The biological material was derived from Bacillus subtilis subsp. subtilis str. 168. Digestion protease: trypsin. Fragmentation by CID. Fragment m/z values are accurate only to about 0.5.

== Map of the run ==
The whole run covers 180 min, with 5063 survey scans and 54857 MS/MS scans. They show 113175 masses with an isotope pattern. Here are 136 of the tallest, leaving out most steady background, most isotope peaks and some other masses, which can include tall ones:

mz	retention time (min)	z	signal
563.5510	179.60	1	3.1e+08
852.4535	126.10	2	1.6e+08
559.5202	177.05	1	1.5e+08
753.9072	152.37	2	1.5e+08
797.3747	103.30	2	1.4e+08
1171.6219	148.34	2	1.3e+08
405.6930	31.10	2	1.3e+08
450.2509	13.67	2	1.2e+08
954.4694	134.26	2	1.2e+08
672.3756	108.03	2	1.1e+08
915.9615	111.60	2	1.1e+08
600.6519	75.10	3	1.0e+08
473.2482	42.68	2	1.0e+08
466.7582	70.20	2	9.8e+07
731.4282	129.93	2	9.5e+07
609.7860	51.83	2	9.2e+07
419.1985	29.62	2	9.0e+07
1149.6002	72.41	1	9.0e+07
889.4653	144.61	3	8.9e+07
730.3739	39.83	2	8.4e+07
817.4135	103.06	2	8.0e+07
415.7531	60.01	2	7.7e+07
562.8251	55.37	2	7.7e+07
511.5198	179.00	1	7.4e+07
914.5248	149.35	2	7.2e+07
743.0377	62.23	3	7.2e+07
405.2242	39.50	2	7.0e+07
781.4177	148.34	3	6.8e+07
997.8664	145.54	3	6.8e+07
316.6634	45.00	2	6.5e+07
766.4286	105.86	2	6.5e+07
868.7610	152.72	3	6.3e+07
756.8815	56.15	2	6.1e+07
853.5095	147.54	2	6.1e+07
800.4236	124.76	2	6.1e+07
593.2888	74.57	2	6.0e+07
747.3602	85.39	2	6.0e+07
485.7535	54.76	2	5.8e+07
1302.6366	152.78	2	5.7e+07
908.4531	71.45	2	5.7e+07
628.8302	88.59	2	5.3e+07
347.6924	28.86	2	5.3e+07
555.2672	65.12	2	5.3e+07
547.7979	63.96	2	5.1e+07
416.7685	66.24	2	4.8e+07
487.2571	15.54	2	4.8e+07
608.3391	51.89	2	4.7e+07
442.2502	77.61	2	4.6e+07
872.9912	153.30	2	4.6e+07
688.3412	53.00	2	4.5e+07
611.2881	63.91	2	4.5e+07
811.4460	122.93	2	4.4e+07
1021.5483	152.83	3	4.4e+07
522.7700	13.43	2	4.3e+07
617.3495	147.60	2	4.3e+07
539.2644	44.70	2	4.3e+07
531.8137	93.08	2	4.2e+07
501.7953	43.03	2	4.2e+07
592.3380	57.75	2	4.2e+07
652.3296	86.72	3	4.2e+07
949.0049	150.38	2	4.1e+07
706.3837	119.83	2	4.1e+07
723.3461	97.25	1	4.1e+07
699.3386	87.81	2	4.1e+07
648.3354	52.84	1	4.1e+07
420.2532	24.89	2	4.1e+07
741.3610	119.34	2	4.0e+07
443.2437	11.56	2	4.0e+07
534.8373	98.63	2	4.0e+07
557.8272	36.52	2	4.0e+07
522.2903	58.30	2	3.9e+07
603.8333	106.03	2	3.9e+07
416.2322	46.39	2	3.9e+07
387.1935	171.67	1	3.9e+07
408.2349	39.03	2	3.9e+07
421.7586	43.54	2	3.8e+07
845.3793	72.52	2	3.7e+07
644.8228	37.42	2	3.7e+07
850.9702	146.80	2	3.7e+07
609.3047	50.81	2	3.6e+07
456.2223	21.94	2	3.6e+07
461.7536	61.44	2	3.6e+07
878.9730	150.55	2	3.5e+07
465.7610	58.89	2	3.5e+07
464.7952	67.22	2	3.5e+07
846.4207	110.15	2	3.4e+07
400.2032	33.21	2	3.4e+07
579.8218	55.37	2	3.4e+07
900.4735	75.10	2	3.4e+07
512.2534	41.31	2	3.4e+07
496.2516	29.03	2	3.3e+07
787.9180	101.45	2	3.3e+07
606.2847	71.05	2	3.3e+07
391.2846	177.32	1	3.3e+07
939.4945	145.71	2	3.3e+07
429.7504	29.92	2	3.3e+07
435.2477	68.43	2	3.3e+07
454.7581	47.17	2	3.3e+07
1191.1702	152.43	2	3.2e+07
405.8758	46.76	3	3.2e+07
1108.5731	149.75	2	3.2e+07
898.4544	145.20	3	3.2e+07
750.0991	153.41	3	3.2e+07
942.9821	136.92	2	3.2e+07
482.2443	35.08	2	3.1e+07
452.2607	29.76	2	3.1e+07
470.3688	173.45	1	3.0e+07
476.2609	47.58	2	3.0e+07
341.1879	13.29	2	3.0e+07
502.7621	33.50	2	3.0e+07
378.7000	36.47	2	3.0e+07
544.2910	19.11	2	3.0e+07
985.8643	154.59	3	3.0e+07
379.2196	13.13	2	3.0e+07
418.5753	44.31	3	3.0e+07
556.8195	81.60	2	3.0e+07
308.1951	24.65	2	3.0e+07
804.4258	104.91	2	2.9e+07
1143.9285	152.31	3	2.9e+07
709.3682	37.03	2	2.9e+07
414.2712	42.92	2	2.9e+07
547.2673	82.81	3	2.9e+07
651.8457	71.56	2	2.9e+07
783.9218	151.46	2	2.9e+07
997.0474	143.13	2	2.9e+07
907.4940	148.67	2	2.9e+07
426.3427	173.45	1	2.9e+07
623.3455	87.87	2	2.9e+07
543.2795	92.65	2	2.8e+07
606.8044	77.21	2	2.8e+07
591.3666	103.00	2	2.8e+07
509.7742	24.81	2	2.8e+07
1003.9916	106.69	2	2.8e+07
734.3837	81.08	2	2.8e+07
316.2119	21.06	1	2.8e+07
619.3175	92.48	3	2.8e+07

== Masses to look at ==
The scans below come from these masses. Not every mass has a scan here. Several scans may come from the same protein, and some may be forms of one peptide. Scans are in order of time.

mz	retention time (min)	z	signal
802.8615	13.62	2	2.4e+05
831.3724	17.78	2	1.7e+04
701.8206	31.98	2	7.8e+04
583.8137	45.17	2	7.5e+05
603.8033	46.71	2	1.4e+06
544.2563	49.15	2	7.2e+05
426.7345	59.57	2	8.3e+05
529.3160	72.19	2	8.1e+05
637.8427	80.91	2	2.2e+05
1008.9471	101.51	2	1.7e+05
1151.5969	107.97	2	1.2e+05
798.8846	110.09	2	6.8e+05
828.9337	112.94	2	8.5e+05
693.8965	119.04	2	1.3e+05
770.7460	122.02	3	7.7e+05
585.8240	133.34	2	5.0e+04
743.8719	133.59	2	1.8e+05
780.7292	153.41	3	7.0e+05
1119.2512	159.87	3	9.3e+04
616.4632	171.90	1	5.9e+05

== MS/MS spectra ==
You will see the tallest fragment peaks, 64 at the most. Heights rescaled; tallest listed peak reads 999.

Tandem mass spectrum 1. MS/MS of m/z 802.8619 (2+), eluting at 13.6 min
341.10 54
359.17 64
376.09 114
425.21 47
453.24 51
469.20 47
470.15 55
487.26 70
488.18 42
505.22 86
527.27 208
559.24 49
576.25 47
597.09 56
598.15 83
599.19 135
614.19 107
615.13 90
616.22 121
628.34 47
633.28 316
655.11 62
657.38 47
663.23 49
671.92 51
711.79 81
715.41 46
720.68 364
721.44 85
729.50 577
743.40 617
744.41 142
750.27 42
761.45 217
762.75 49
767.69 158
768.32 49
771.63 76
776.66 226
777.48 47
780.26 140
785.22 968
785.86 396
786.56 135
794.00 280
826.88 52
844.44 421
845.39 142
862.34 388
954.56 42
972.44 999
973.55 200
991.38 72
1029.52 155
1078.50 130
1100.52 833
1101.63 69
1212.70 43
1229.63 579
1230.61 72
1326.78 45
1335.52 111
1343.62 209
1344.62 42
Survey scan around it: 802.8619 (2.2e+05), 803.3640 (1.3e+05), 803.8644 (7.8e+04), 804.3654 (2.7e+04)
Proposed peptide: LREQSETQGAENNE, 99%
Source protein: Melibiose/raffinose/stachyose-binding protein MelE (melE, O34335)
Ion assignments: 376.09 (y3); 505.22 (y4); 576.25 (y5); 633.28 (y6); 761.45 (y7); 862.34 (y8); 991.38 (y9); 1078.50 (y10); 1335.52 (y12); 527.27 (b4); 743.40 (b6); 844.44 (b7); 972.44 (b8); 1029.52 (b9); 1100.52 (b10); 1229.63 (b11); 1343.62 (b12); 729.50 (b13^2); 359.17 (y3-NH3); 559.24 (y5-NH3); 616.22 (y6-NH3); 954.56 (b8-H2O); 1212.70 (b11-NH3); 715.41 (a6); 794.00 (precursor-H2O^2); 744.41 (b6 isotope); 973.55 (b8 isotope); 1101.63 (b10 isotope); 1230.61 (b11 isotope); 1344.62 (b12 isotope)

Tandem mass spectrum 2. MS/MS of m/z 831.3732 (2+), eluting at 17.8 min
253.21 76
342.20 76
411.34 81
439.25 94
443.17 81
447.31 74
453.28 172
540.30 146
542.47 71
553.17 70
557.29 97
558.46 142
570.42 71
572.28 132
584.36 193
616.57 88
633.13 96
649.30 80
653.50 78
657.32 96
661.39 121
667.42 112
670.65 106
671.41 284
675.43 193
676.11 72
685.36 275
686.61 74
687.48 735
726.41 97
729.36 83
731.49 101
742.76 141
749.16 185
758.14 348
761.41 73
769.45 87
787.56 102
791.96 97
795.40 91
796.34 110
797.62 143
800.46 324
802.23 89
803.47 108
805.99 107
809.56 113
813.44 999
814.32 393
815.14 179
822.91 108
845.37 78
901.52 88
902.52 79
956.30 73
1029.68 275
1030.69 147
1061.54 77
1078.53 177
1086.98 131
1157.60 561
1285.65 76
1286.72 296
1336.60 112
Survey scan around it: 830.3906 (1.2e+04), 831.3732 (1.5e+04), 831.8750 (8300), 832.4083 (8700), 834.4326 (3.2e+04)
Against scan 1, the neutral mass is about 57.02 Da heavier. The peaks in common include scan 1's y7 and y10. Shifted by that mass: scan 1's b4 to 584.36, b6 to 800.46, b7 to 901.52, b8 to 1029.68, b10 to 1157.60.
Proposed peptide: (+57.02)-LREQSETQGAENNE, 70%
Source protein: Melibiose/raffinose/stachyose-binding protein MelE (melE, O34335), if the peptide is right
Ion assignments: 761.41 (y7); 1078.53 (y10); 584.36 (b4); 671.41 (b5); 800.46 (b6); 901.52 (b7); 1029.68 (b8); 1157.60 (b10); 1286.72 (b11); 758.14 (b13^2); 845.37 (y8-NH3); 1061.54 (y10-NH3); 439.25 (b3-NH3); 653.50 (b5-H2O); 1030.69 (b8 isotope)

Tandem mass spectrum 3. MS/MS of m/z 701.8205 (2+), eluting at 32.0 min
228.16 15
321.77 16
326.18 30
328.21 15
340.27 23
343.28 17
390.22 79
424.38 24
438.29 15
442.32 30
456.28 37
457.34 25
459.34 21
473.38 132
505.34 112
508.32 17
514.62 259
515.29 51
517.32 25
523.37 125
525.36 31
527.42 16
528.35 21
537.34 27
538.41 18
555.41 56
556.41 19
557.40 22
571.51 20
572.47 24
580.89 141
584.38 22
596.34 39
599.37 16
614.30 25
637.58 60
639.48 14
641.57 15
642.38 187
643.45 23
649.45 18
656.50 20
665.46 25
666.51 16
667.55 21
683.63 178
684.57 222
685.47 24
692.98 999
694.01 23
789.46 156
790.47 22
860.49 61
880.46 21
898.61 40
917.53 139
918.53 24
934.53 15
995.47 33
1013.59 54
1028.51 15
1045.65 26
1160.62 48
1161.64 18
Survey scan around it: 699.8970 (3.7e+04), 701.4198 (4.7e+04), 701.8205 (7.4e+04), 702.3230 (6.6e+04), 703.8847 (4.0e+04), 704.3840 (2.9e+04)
Proposed peptide: EIDQGAFHDQSR, 99%
Source protein: L-cystine uptake protein TcyP (tcyP, P54596)
Ion assignments: 390.22 (y3); 505.34 (y4); 642.38 (y5); 789.46 (y6); 860.49 (y7); 917.53 (y8); 459.34 (y8^2); 1045.65 (y9); 523.37 (y9^2); 1160.62 (y10); 580.89 (y10^2); 637.58 (y11^2); 614.30 (b6); 898.61 (b8); 1013.59 (b9); 514.62 (y9-H2O^2); 340.27 (b3-H2O); 525.36 (b5-H2O); 596.34 (b6-H2O); 880.46 (b8-H2O); 995.47 (b9-H2O); 515.29 (a5); 692.98 (precursor-H2O^2); 643.45 (y5 isotope); 790.47 (y6 isotope); 918.53 (y8 isotope); 1161.64 (y10 isotope)

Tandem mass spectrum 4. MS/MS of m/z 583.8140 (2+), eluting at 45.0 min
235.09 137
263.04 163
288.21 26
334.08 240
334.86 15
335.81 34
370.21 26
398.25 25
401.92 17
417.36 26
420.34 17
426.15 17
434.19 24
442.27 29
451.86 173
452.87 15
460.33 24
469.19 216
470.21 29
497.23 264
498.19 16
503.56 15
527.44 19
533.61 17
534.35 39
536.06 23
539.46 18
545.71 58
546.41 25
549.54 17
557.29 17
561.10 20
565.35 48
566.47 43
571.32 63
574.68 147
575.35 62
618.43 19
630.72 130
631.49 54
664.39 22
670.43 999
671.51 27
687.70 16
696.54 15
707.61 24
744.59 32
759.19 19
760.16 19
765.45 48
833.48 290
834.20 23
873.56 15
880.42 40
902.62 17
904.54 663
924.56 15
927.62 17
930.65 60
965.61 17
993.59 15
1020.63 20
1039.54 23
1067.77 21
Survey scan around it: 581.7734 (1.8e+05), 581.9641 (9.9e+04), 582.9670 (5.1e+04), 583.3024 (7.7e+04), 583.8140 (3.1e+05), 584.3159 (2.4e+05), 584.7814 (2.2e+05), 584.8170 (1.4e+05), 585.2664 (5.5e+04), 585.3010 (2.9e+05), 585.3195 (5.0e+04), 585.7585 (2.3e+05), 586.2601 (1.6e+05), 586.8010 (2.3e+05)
Proposed peptide: VYAYPINQAK, 99%
Source protein: Melibiose/raffinose/stachyose-binding protein MelE (melE, O34335)
Ion assignments: 460.33 (y4); 670.43 (y6); 335.81 (y6^2); 833.48 (y7); 417.36 (y7^2); 904.54 (y8); 534.35 (y9^2); 263.04 (b2); 334.08 (b3); 497.23 (b4); 442.27 (y4-H2O); 235.09 (a2); 469.19 (a4); 574.68 (precursor-H2O^2); 498.19 (b4 isotope); 671.51 (y6 isotope)

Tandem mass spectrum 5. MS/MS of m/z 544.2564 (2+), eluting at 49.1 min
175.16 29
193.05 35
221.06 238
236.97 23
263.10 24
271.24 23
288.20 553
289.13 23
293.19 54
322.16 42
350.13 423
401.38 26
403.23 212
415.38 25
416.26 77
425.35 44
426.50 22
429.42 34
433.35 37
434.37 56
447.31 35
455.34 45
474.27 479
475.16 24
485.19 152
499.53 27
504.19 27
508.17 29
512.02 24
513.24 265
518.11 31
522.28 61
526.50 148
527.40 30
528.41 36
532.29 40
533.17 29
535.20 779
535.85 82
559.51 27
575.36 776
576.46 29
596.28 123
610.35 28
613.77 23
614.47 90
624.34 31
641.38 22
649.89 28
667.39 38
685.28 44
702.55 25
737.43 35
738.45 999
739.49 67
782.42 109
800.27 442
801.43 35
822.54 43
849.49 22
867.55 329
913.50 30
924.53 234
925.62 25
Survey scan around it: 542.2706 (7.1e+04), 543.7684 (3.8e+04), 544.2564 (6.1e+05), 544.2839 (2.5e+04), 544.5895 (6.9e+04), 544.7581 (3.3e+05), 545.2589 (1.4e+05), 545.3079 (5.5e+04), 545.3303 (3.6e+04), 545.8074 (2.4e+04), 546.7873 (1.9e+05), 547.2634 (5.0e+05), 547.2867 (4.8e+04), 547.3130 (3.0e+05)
Proposed peptide: YGEYTADLR, 99%
Source protein: Melibiose/raffinose/stachyose-binding protein MelE (melE, O34335)
Ion assignments: 175.16 (y1); 288.20 (y2); 403.23 (y3); 474.27 (y4); 575.36 (y5); 738.45 (y6); 867.55 (y7); 924.53 (y8); 221.06 (b2); 350.13 (b3); 513.24 (b4); 685.28 (b6); 800.27 (b7); 913.50 (b8); 271.24 (y2-NH3); 849.49 (y7-H2O); 596.28 (b5-H2O); 782.42 (b7-H2O); 193.05 (a2); 322.16 (a3); 485.19 (a4); 535.20 (precursor-H2O^2); 475.16 (y4 isotope); 576.46 (y5 isotope); 739.49 (y6 isotope); 801.43 (b7 isotope); 925.62 (y8 isotope)

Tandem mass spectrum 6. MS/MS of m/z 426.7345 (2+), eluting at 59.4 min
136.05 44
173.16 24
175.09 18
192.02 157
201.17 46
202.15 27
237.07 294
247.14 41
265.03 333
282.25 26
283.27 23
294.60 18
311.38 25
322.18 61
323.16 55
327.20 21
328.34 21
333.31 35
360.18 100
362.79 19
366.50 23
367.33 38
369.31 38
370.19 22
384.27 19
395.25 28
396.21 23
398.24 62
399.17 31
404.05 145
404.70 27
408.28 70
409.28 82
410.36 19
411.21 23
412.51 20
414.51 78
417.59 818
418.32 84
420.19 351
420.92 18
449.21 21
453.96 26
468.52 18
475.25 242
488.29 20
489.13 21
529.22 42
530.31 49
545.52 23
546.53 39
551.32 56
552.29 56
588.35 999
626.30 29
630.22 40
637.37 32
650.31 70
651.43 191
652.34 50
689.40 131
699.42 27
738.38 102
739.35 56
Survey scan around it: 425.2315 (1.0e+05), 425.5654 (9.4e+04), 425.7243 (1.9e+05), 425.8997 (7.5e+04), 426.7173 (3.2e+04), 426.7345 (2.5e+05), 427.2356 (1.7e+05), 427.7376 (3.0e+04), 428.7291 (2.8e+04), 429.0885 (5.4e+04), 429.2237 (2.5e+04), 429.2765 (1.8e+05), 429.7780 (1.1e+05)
Proposed peptide: YTLAAWK, 98%
Source protein: Melibiose/raffinose/stachyose-binding protein MelE (melE, O34335)
Ion assignments: 333.31 (y2); 404.05 (y3); 475.25 (y4); 588.35 (y5); 689.40 (y6); 265.03 (b2); 449.21 (b4); 247.14 (b2-H2O); 360.18 (b3-H2O); 237.07 (a2); 417.59 (precursor-H2O^2)

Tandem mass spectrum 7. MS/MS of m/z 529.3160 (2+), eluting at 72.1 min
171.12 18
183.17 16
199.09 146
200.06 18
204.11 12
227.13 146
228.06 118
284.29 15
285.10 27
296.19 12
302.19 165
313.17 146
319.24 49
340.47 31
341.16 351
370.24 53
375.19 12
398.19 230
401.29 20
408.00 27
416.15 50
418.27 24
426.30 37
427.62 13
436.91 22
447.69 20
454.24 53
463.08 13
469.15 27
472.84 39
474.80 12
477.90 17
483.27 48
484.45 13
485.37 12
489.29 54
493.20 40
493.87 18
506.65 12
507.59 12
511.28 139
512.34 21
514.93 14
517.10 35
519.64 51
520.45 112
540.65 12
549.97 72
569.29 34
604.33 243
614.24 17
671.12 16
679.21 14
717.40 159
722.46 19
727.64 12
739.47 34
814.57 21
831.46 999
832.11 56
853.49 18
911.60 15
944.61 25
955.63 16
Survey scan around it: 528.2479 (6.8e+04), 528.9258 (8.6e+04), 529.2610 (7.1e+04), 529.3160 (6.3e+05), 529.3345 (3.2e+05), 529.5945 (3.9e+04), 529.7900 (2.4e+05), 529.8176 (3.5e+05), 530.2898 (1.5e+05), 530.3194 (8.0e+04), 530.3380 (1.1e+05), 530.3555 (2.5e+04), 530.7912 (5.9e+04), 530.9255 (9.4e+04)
Proposed peptide: LINIDAVTAK, 99%
Source protein: Melibiose/raffinose/stachyose-binding protein MelE (melE, O34335)
Ion assignments: 319.24 (y3); 418.27 (y4); 489.29 (y5); 604.33 (y6); 717.40 (y7); 831.46 (y8); 416.15 (y8^2); 944.61 (y9); 472.84 (y9^2); 227.13 (b2); 341.16 (b3); 454.24 (b4); 569.29 (b5); 739.47 (b7); 302.19 (y3-NH3); 199.09 (a2); 313.17 (a3); 426.30 (a4); 520.45 (precursor-H2O^2)

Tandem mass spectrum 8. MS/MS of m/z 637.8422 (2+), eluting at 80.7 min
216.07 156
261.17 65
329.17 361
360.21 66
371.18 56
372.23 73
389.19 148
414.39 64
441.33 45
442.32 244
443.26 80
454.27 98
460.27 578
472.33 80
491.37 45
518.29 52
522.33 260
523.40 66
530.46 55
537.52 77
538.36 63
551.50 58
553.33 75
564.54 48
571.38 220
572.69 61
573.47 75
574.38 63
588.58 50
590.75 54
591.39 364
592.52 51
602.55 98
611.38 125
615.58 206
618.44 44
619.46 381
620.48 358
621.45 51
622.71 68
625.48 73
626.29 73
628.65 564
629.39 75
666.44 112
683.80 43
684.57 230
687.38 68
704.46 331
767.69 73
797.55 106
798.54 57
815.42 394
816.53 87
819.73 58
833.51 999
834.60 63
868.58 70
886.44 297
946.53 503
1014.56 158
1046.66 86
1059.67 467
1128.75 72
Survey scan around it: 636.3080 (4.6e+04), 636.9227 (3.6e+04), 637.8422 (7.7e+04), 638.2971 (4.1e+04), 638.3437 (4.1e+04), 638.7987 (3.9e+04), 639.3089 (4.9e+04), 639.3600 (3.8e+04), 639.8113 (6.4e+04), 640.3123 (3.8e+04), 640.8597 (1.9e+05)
Proposed peptide: SQLIELMAQNK, 99%
Source protein: Melibiose/raffinose/stachyose-binding protein MelE (melE, O34335)
Ion assignments: 261.17 (y2); 389.19 (y3); 460.27 (y4); 591.39 (y5); 704.46 (y6); 833.51 (y7); 946.53 (y8); 1059.67 (y9); 530.46 (y9^2); 216.07 (b2); 329.17 (b3); 442.32 (b4); 571.38 (b5); 684.57 (b6); 815.42 (b7); 886.44 (b8); 1014.56 (b9); 1128.75 (b10); 371.18 (y3-H2O); 372.23 (y3-NH3); 687.38 (y6-NH3); 553.33 (b5-H2O); 666.44 (b6-H2O); 797.55 (b7-H2O); 868.58 (b8-H2O); 414.39 (a4); 628.65 (precursor-H2O^2); 592.52 (y5 isotope); 816.53 (b7 isotope); 834.60 (y7 isotope)

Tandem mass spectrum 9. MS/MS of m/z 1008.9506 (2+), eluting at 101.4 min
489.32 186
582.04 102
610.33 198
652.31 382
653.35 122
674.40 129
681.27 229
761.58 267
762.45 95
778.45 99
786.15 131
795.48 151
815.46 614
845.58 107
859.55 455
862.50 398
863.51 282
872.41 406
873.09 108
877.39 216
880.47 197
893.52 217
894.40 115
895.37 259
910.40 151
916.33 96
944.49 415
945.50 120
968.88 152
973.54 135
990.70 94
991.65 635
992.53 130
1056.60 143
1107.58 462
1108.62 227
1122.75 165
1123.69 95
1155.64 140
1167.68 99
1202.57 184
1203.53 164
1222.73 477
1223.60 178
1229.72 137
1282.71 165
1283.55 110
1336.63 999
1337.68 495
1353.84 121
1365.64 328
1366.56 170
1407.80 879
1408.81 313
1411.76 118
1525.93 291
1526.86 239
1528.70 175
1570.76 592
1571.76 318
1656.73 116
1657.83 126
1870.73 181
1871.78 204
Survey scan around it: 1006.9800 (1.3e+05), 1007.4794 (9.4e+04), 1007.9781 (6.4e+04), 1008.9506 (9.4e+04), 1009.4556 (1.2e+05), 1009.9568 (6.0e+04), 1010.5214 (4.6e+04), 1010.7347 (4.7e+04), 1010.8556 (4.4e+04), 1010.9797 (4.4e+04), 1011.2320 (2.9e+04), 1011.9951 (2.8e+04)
Proposed peptide: ADIFYANDYEYYQDVK, 99%
Source protein: Melibiose/raffinose/stachyose-binding protein MelE (melE, O34335)
Ion assignments: 489.32 (y4); 652.31 (y5); 815.46 (y6); 944.49 (y7); 1107.58 (y8); 1222.73 (y9); 1336.63 (y10); 1407.80 (y11); 1570.76 (y12); 786.15 (y12^2); 859.55 (y13^2); 973.54 (y15^2); 610.33 (b5); 681.27 (b6); 795.48 (b7); 910.40 (b8); 1202.57 (b10); 1365.64 (b11); 1528.70 (b12); 1656.73 (b13); 1870.73 (b15); 778.45 (b7-NH3); 893.52 (b8-NH3); 894.40 (b8-NH3 isotope); 945.50 (y7 isotope); 1108.62 (y8 isotope); 1203.53 (b10 isotope); 1223.60 (y9 isotope); 1337.68 (y10 isotope); 1366.56 (b11 isotope); 1408.81 (y11 isotope); 1571.76 (y12 isotope); 1657.83 (b13 isotope); 1871.78 (b15 isotope)

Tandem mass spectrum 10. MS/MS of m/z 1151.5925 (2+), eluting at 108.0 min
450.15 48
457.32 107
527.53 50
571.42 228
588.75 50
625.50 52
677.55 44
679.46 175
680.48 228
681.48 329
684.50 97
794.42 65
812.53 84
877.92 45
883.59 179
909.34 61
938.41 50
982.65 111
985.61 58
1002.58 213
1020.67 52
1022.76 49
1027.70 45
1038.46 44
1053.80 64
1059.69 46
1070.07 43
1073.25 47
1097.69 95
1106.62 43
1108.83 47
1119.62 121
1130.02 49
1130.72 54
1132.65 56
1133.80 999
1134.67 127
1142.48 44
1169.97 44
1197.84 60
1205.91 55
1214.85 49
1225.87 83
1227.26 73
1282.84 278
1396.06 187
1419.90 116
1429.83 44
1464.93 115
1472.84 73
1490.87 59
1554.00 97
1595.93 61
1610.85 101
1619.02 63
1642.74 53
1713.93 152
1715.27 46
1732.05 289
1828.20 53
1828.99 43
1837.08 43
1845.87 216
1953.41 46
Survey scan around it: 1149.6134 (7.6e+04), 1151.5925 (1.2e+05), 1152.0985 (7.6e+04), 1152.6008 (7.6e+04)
Proposed peptide: IAFTMQGGTLGQDVAQINPNVK, 99%
Source protein: Melibiose/raffinose/stachyose-binding protein MelE (melE, O34335)
Ion assignments: 457.32 (y4); 571.42 (y5); 684.50 (y6); 812.53 (y7); 883.59 (y8); 982.65 (y9); 1097.69 (y10); 1225.87 (y11); 1282.84 (y12); 1396.06 (y13); 1554.00 (y15); 1610.85 (y16); 1020.67 (b10); 1205.91 (b12); 1419.90 (b14); 1490.87 (b15); 1619.02 (b16); 1732.05 (b17); 1845.87 (b18); 794.42 (y7-H2O); 1002.58 (b10-H2O); 1472.84 (b15-H2O); 1713.93 (b17-H2O)

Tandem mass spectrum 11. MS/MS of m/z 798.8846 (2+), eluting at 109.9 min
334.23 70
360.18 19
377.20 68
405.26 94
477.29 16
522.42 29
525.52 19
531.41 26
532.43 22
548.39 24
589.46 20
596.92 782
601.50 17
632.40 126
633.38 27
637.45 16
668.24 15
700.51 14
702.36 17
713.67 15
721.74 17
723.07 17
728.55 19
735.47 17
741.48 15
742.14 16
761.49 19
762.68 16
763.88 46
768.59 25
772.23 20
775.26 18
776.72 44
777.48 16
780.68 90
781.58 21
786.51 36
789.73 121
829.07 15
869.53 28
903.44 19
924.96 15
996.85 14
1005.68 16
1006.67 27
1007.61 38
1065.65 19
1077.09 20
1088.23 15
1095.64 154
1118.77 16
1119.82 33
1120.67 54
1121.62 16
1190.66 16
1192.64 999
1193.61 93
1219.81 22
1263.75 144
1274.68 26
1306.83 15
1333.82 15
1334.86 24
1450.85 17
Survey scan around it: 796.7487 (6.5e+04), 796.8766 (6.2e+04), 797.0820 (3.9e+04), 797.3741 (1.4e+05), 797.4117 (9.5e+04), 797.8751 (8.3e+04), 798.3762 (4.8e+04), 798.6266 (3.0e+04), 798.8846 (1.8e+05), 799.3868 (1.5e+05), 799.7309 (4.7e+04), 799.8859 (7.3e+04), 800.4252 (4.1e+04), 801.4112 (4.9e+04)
Proposed peptide: YGIAPPETMDDFIK, 99%
Source protein: Melibiose/raffinose/stachyose-binding protein MelE (melE, O34335)
Ion assignments: 522.42 (y4); 637.45 (y5); 768.59 (y6); 869.53 (y7); 1095.64 (y9); 548.39 (y9^2); 1192.64 (y10); 596.92 (y10^2); 1263.75 (y11); 632.40 (y11^2); 334.23 (b3); 405.26 (b4); 1190.66 (b11); 377.20 (a4); 789.73 (precursor-H2O^2); 1193.61 (y10 isotope)

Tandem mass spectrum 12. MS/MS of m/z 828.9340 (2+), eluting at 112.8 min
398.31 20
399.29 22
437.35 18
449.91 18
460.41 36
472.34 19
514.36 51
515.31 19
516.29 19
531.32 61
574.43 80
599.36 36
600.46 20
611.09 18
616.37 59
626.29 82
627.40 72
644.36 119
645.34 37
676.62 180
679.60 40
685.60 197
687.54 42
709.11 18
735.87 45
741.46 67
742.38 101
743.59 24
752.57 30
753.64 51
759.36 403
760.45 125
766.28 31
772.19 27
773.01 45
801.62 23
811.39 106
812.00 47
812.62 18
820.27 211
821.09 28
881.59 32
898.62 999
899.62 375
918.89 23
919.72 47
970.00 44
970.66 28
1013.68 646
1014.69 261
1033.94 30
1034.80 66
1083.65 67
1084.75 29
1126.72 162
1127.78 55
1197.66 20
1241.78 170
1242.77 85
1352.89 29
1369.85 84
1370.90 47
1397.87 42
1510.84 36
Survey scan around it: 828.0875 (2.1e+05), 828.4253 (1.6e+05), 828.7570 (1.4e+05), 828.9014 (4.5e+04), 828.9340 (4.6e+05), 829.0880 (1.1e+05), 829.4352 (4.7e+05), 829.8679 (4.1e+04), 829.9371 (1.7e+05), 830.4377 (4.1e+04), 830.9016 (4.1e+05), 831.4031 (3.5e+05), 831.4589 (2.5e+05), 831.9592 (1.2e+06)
Proposed peptide: WTQDLDPNLNSILK, 99%
Source protein: Melibiose/raffinose/stachyose-binding protein MelE (melE, O34335)
Ion assignments: 460.41 (y4); 574.43 (y5); 687.54 (y6); 801.62 (y7); 898.62 (y8); 1013.68 (y9); 1126.72 (y10); 1241.78 (y11); 1369.85 (y12); 685.60 (y12^2); 531.32 (b4); 644.36 (b5); 759.36 (b6); 1083.65 (b9); 1197.66 (b10); 1397.87 (b12); 1510.84 (b13); 881.59 (y8-NH3); 676.62 (y12-H2O^2); 398.31 (b3-H2O); 399.29 (b3-NH3); 514.36 (b4-NH3); 626.29 (b5-H2O); 741.46 (b6-H2O); 742.38 (b6-NH3); 616.37 (a5); 820.27 (precursor-H2O^2); 515.31 (b4-NH3 isotope); 645.34 (b5 isotope); 760.45 (b6 isotope); 899.62 (y8 isotope); 1014.69 (y9 isotope); 1084.75 (b9 isotope); 1127.78 (y10 isotope); 1242.77 (y11 isotope); 1370.90 (y12 isotope)

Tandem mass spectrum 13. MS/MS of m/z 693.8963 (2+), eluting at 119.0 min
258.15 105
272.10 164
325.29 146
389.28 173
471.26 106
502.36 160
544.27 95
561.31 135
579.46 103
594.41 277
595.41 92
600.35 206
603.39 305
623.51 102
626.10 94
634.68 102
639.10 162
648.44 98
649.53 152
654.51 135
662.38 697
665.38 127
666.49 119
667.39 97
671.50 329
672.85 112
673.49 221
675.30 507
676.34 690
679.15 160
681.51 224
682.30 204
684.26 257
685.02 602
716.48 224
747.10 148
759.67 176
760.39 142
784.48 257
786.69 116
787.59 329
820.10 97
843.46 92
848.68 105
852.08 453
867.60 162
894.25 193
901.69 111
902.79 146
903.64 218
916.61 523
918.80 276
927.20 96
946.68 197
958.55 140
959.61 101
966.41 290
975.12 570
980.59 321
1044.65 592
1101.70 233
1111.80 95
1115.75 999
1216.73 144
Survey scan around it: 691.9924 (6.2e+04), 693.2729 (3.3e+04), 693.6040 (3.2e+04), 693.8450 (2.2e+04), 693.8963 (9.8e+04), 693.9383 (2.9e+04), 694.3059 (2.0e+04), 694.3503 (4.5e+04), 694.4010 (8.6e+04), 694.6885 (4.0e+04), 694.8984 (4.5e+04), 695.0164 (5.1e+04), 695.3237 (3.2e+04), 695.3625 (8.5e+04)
Proposed peptide: (+57.02)-LTAQEALTLIEK, 65%
Source protein: Uncharacterized protein YvlB (yvlB, O34628), if the peptide is right
Ion assignments: 389.28 (y3); 502.36 (y4); 603.39 (y5); 716.48 (y6); 787.59 (y7); 916.61 (y8); 1044.65 (y9); 1115.75 (y10); 1216.73 (y11); 272.10 (b2); 471.26 (b4); 600.35 (b5); 671.50 (b6); 784.48 (b7); 1111.80 (b10); 258.15 (y2-H2O); 325.29 (b3-H2O); 867.60 (b8-H2O); 980.59 (b9-H2O); 685.02 (precursor-H2O^2)

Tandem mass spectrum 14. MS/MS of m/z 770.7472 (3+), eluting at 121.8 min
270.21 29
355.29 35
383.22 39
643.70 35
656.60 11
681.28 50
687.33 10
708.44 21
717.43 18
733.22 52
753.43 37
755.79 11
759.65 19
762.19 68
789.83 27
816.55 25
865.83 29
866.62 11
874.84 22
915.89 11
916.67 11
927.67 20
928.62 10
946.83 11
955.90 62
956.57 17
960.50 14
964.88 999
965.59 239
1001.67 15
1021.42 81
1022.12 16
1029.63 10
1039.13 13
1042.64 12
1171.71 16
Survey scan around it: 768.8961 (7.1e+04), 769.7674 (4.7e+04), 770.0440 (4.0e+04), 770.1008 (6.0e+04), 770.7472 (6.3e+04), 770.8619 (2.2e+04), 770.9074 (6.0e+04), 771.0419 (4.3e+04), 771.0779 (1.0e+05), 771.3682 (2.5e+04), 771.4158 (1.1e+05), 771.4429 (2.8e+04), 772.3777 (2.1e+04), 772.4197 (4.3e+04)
Proposed peptide: VGIIPTPAIHPGDDPIWIGGER, 90%
Source protein: Melibiose/raffinose/stachyose-binding protein MelE (melE, O34335)
Ion assignments: 927.67 (y8); 865.83 (y16^2); 964.88 (y18^2); 643.70 (y18^3); 1021.42 (y19^2); 681.28 (y19^3); 270.21 (b3); 383.22 (b4); 355.29 (a4); 928.62 (y8 isotope)

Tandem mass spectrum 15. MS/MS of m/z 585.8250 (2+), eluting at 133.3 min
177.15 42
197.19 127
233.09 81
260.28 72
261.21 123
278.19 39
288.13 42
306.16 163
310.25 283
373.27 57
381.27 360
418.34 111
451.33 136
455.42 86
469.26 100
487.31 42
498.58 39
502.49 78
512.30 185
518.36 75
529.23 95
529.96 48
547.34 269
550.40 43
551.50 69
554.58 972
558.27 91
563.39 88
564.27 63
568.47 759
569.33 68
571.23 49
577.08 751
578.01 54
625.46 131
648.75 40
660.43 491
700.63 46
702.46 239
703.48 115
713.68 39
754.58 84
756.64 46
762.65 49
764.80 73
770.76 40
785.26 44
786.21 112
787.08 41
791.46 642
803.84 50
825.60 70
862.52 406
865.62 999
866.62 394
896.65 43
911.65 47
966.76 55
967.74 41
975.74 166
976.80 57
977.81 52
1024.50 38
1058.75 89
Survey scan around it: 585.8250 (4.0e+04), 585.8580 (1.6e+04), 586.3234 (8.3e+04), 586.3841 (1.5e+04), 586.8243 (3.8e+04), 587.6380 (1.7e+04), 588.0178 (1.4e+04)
Proposed peptide: (+57.02)-FTYLSEILK, 45%
Source protein: Melibiose/raffinose/stachyose-binding protein MelE (melE, O34335), if the peptide is right
Ion assignments: 260.28 (y2); 373.27 (y3); 502.49 (y4); 702.46 (y6); 865.62 (y7); 966.76 (y8); 306.16 (b2); 469.26 (b3); 911.65 (b7); 1024.50 (b8); 571.23 (y5-H2O); 288.13 (b2-H2O); 451.33 (b3-H2O); 177.15 (a1); 278.19 (a2); 577.08 (precursor-H2O^2); 703.48 (y6 isotope); 866.62 (y7 isotope); 967.74 (y8 isotope)

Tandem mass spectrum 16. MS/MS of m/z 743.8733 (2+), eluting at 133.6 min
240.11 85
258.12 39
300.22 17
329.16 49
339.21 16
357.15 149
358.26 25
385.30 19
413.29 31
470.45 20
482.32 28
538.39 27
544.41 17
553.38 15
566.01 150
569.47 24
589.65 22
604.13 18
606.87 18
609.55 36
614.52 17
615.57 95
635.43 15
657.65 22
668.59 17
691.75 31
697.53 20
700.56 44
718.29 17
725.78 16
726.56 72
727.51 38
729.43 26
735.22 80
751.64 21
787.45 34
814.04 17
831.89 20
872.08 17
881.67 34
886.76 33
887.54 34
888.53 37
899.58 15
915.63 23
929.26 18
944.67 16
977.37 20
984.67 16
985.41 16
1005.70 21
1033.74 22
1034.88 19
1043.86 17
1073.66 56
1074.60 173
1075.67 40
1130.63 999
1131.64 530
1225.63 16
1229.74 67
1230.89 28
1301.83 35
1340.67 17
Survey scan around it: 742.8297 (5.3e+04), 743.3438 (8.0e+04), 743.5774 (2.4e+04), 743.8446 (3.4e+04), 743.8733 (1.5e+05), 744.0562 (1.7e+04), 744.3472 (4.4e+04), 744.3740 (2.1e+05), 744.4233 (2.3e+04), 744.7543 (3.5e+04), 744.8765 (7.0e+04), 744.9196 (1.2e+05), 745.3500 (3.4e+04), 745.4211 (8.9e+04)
Proposed peptide: GSIVPFWFAGYDK, 99%
Source protein: Melibiose/raffinose/stachyose-binding protein MelE (melE, O34335)
Ion assignments: 482.32 (y4); 700.56 (y6); 1033.74 (y8); 1130.63 (y9); 566.01 (y9^2); 1229.74 (y10); 615.57 (y10^2); 258.12 (b3); 357.15 (b4); 787.45 (b7); 1005.70 (b9); 240.11 (b3-H2O); 329.16 (a4); 735.22 (precursor-H2O^2); 358.26 (b4 isotope); 1131.64 (y9 isotope); 1230.89 (y10 isotope)

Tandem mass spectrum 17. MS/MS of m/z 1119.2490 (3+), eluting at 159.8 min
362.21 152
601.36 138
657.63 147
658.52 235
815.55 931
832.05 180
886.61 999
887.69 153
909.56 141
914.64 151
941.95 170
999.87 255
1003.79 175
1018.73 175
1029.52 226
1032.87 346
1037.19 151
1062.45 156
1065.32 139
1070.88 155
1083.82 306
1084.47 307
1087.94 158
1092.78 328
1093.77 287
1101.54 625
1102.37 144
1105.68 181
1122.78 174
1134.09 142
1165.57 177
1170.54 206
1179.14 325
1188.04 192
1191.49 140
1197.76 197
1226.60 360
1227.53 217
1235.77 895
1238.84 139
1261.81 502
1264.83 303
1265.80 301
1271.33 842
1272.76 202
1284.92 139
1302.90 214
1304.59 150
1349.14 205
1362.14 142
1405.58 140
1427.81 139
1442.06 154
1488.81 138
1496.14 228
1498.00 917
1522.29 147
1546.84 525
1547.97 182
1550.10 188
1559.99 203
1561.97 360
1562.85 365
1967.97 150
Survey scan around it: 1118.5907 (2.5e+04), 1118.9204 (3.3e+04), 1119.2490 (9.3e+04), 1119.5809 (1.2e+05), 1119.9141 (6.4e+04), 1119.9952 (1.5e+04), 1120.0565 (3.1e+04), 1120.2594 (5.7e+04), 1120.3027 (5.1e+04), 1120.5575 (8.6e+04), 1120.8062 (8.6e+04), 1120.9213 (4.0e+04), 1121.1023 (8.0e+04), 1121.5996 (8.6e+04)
Proposed peptide: LYLPNGMWDVLGTVGQELAADILAPQDISQK, 90%
Source protein: Melibiose/raffinose/stachyose-binding protein MelE (melE, O34335)
Ion assignments: 362.21 (y3); 815.55 (y7); 886.61 (y8); 1084.47 (y21^2); 1134.09 (y22^2); 1191.49 (y23^2); 601.36 (b5); 658.52 (b6); 1302.90 (b11); 1559.99 (b14); 1029.52 (b19^2); 1065.32 (b20^2); 1122.78 (b21^2); 1179.14 (b22^2); 1235.77 (b23^2); 1271.33 (b24^2); 1498.00 (b28^2); 1018.73 (y20-H2O^2); 1488.81 (b28-H2O^2); 887.69 (y8 isotope)

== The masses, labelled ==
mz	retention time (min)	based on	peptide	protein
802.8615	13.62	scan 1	LREQSETQGAENNE	melE
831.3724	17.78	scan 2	(+57.02)-LREQSETQGAENNE (uncertain)	melE, if the peptide is right
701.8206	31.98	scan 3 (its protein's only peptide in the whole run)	EIDQGAFHDQSR	tcyP (rests on one peptide)
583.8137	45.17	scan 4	VYAYPINQAK	melE
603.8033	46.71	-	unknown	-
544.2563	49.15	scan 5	YGEYTADLR	melE
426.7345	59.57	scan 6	YTLAAWK	melE
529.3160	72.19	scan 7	LINIDAVTAK	melE
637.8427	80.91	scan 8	SQLIELMAQNK	melE
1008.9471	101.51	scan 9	ADIFYANDYEYYQDVK	melE
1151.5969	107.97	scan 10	IAFTMQGGTLGQDVAQINPNVK	melE
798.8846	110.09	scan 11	YGIAPPETMDDFIK	melE
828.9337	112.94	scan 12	WTQDLDPNLNSILK	melE
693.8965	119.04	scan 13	(+57.02)-LTAQEALTLIEK (uncertain)	yvlB, if the peptide is right
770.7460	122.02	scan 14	VGIIPTPAIHPGDDPIWIGGER	melE
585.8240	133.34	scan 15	(+57.02)-FTYLSEILK (only a guess)	melE, if the peptide is right
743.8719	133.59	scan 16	GSIVPFWFAGYDK	melE
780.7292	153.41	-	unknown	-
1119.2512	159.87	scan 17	LYLPNGMWDVLGTVGQELAADILAPQDISQK	melE
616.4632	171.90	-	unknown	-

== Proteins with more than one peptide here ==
- Scans 1, 4, 5, 6, 7, 8, 9, 10, 11, 12, 14, 16 and 17: 13 peptides of Melibiose/raffinose/stachyose-binding protein MelE (melE, O34335). These scans cover residues 100-108, 112-125, 131-140, 153-166, 177-189, 241-250, 252-313, 352-367, 375-405 and 413-426 of its 426 residues. Scans 2 and 15 may belong here too.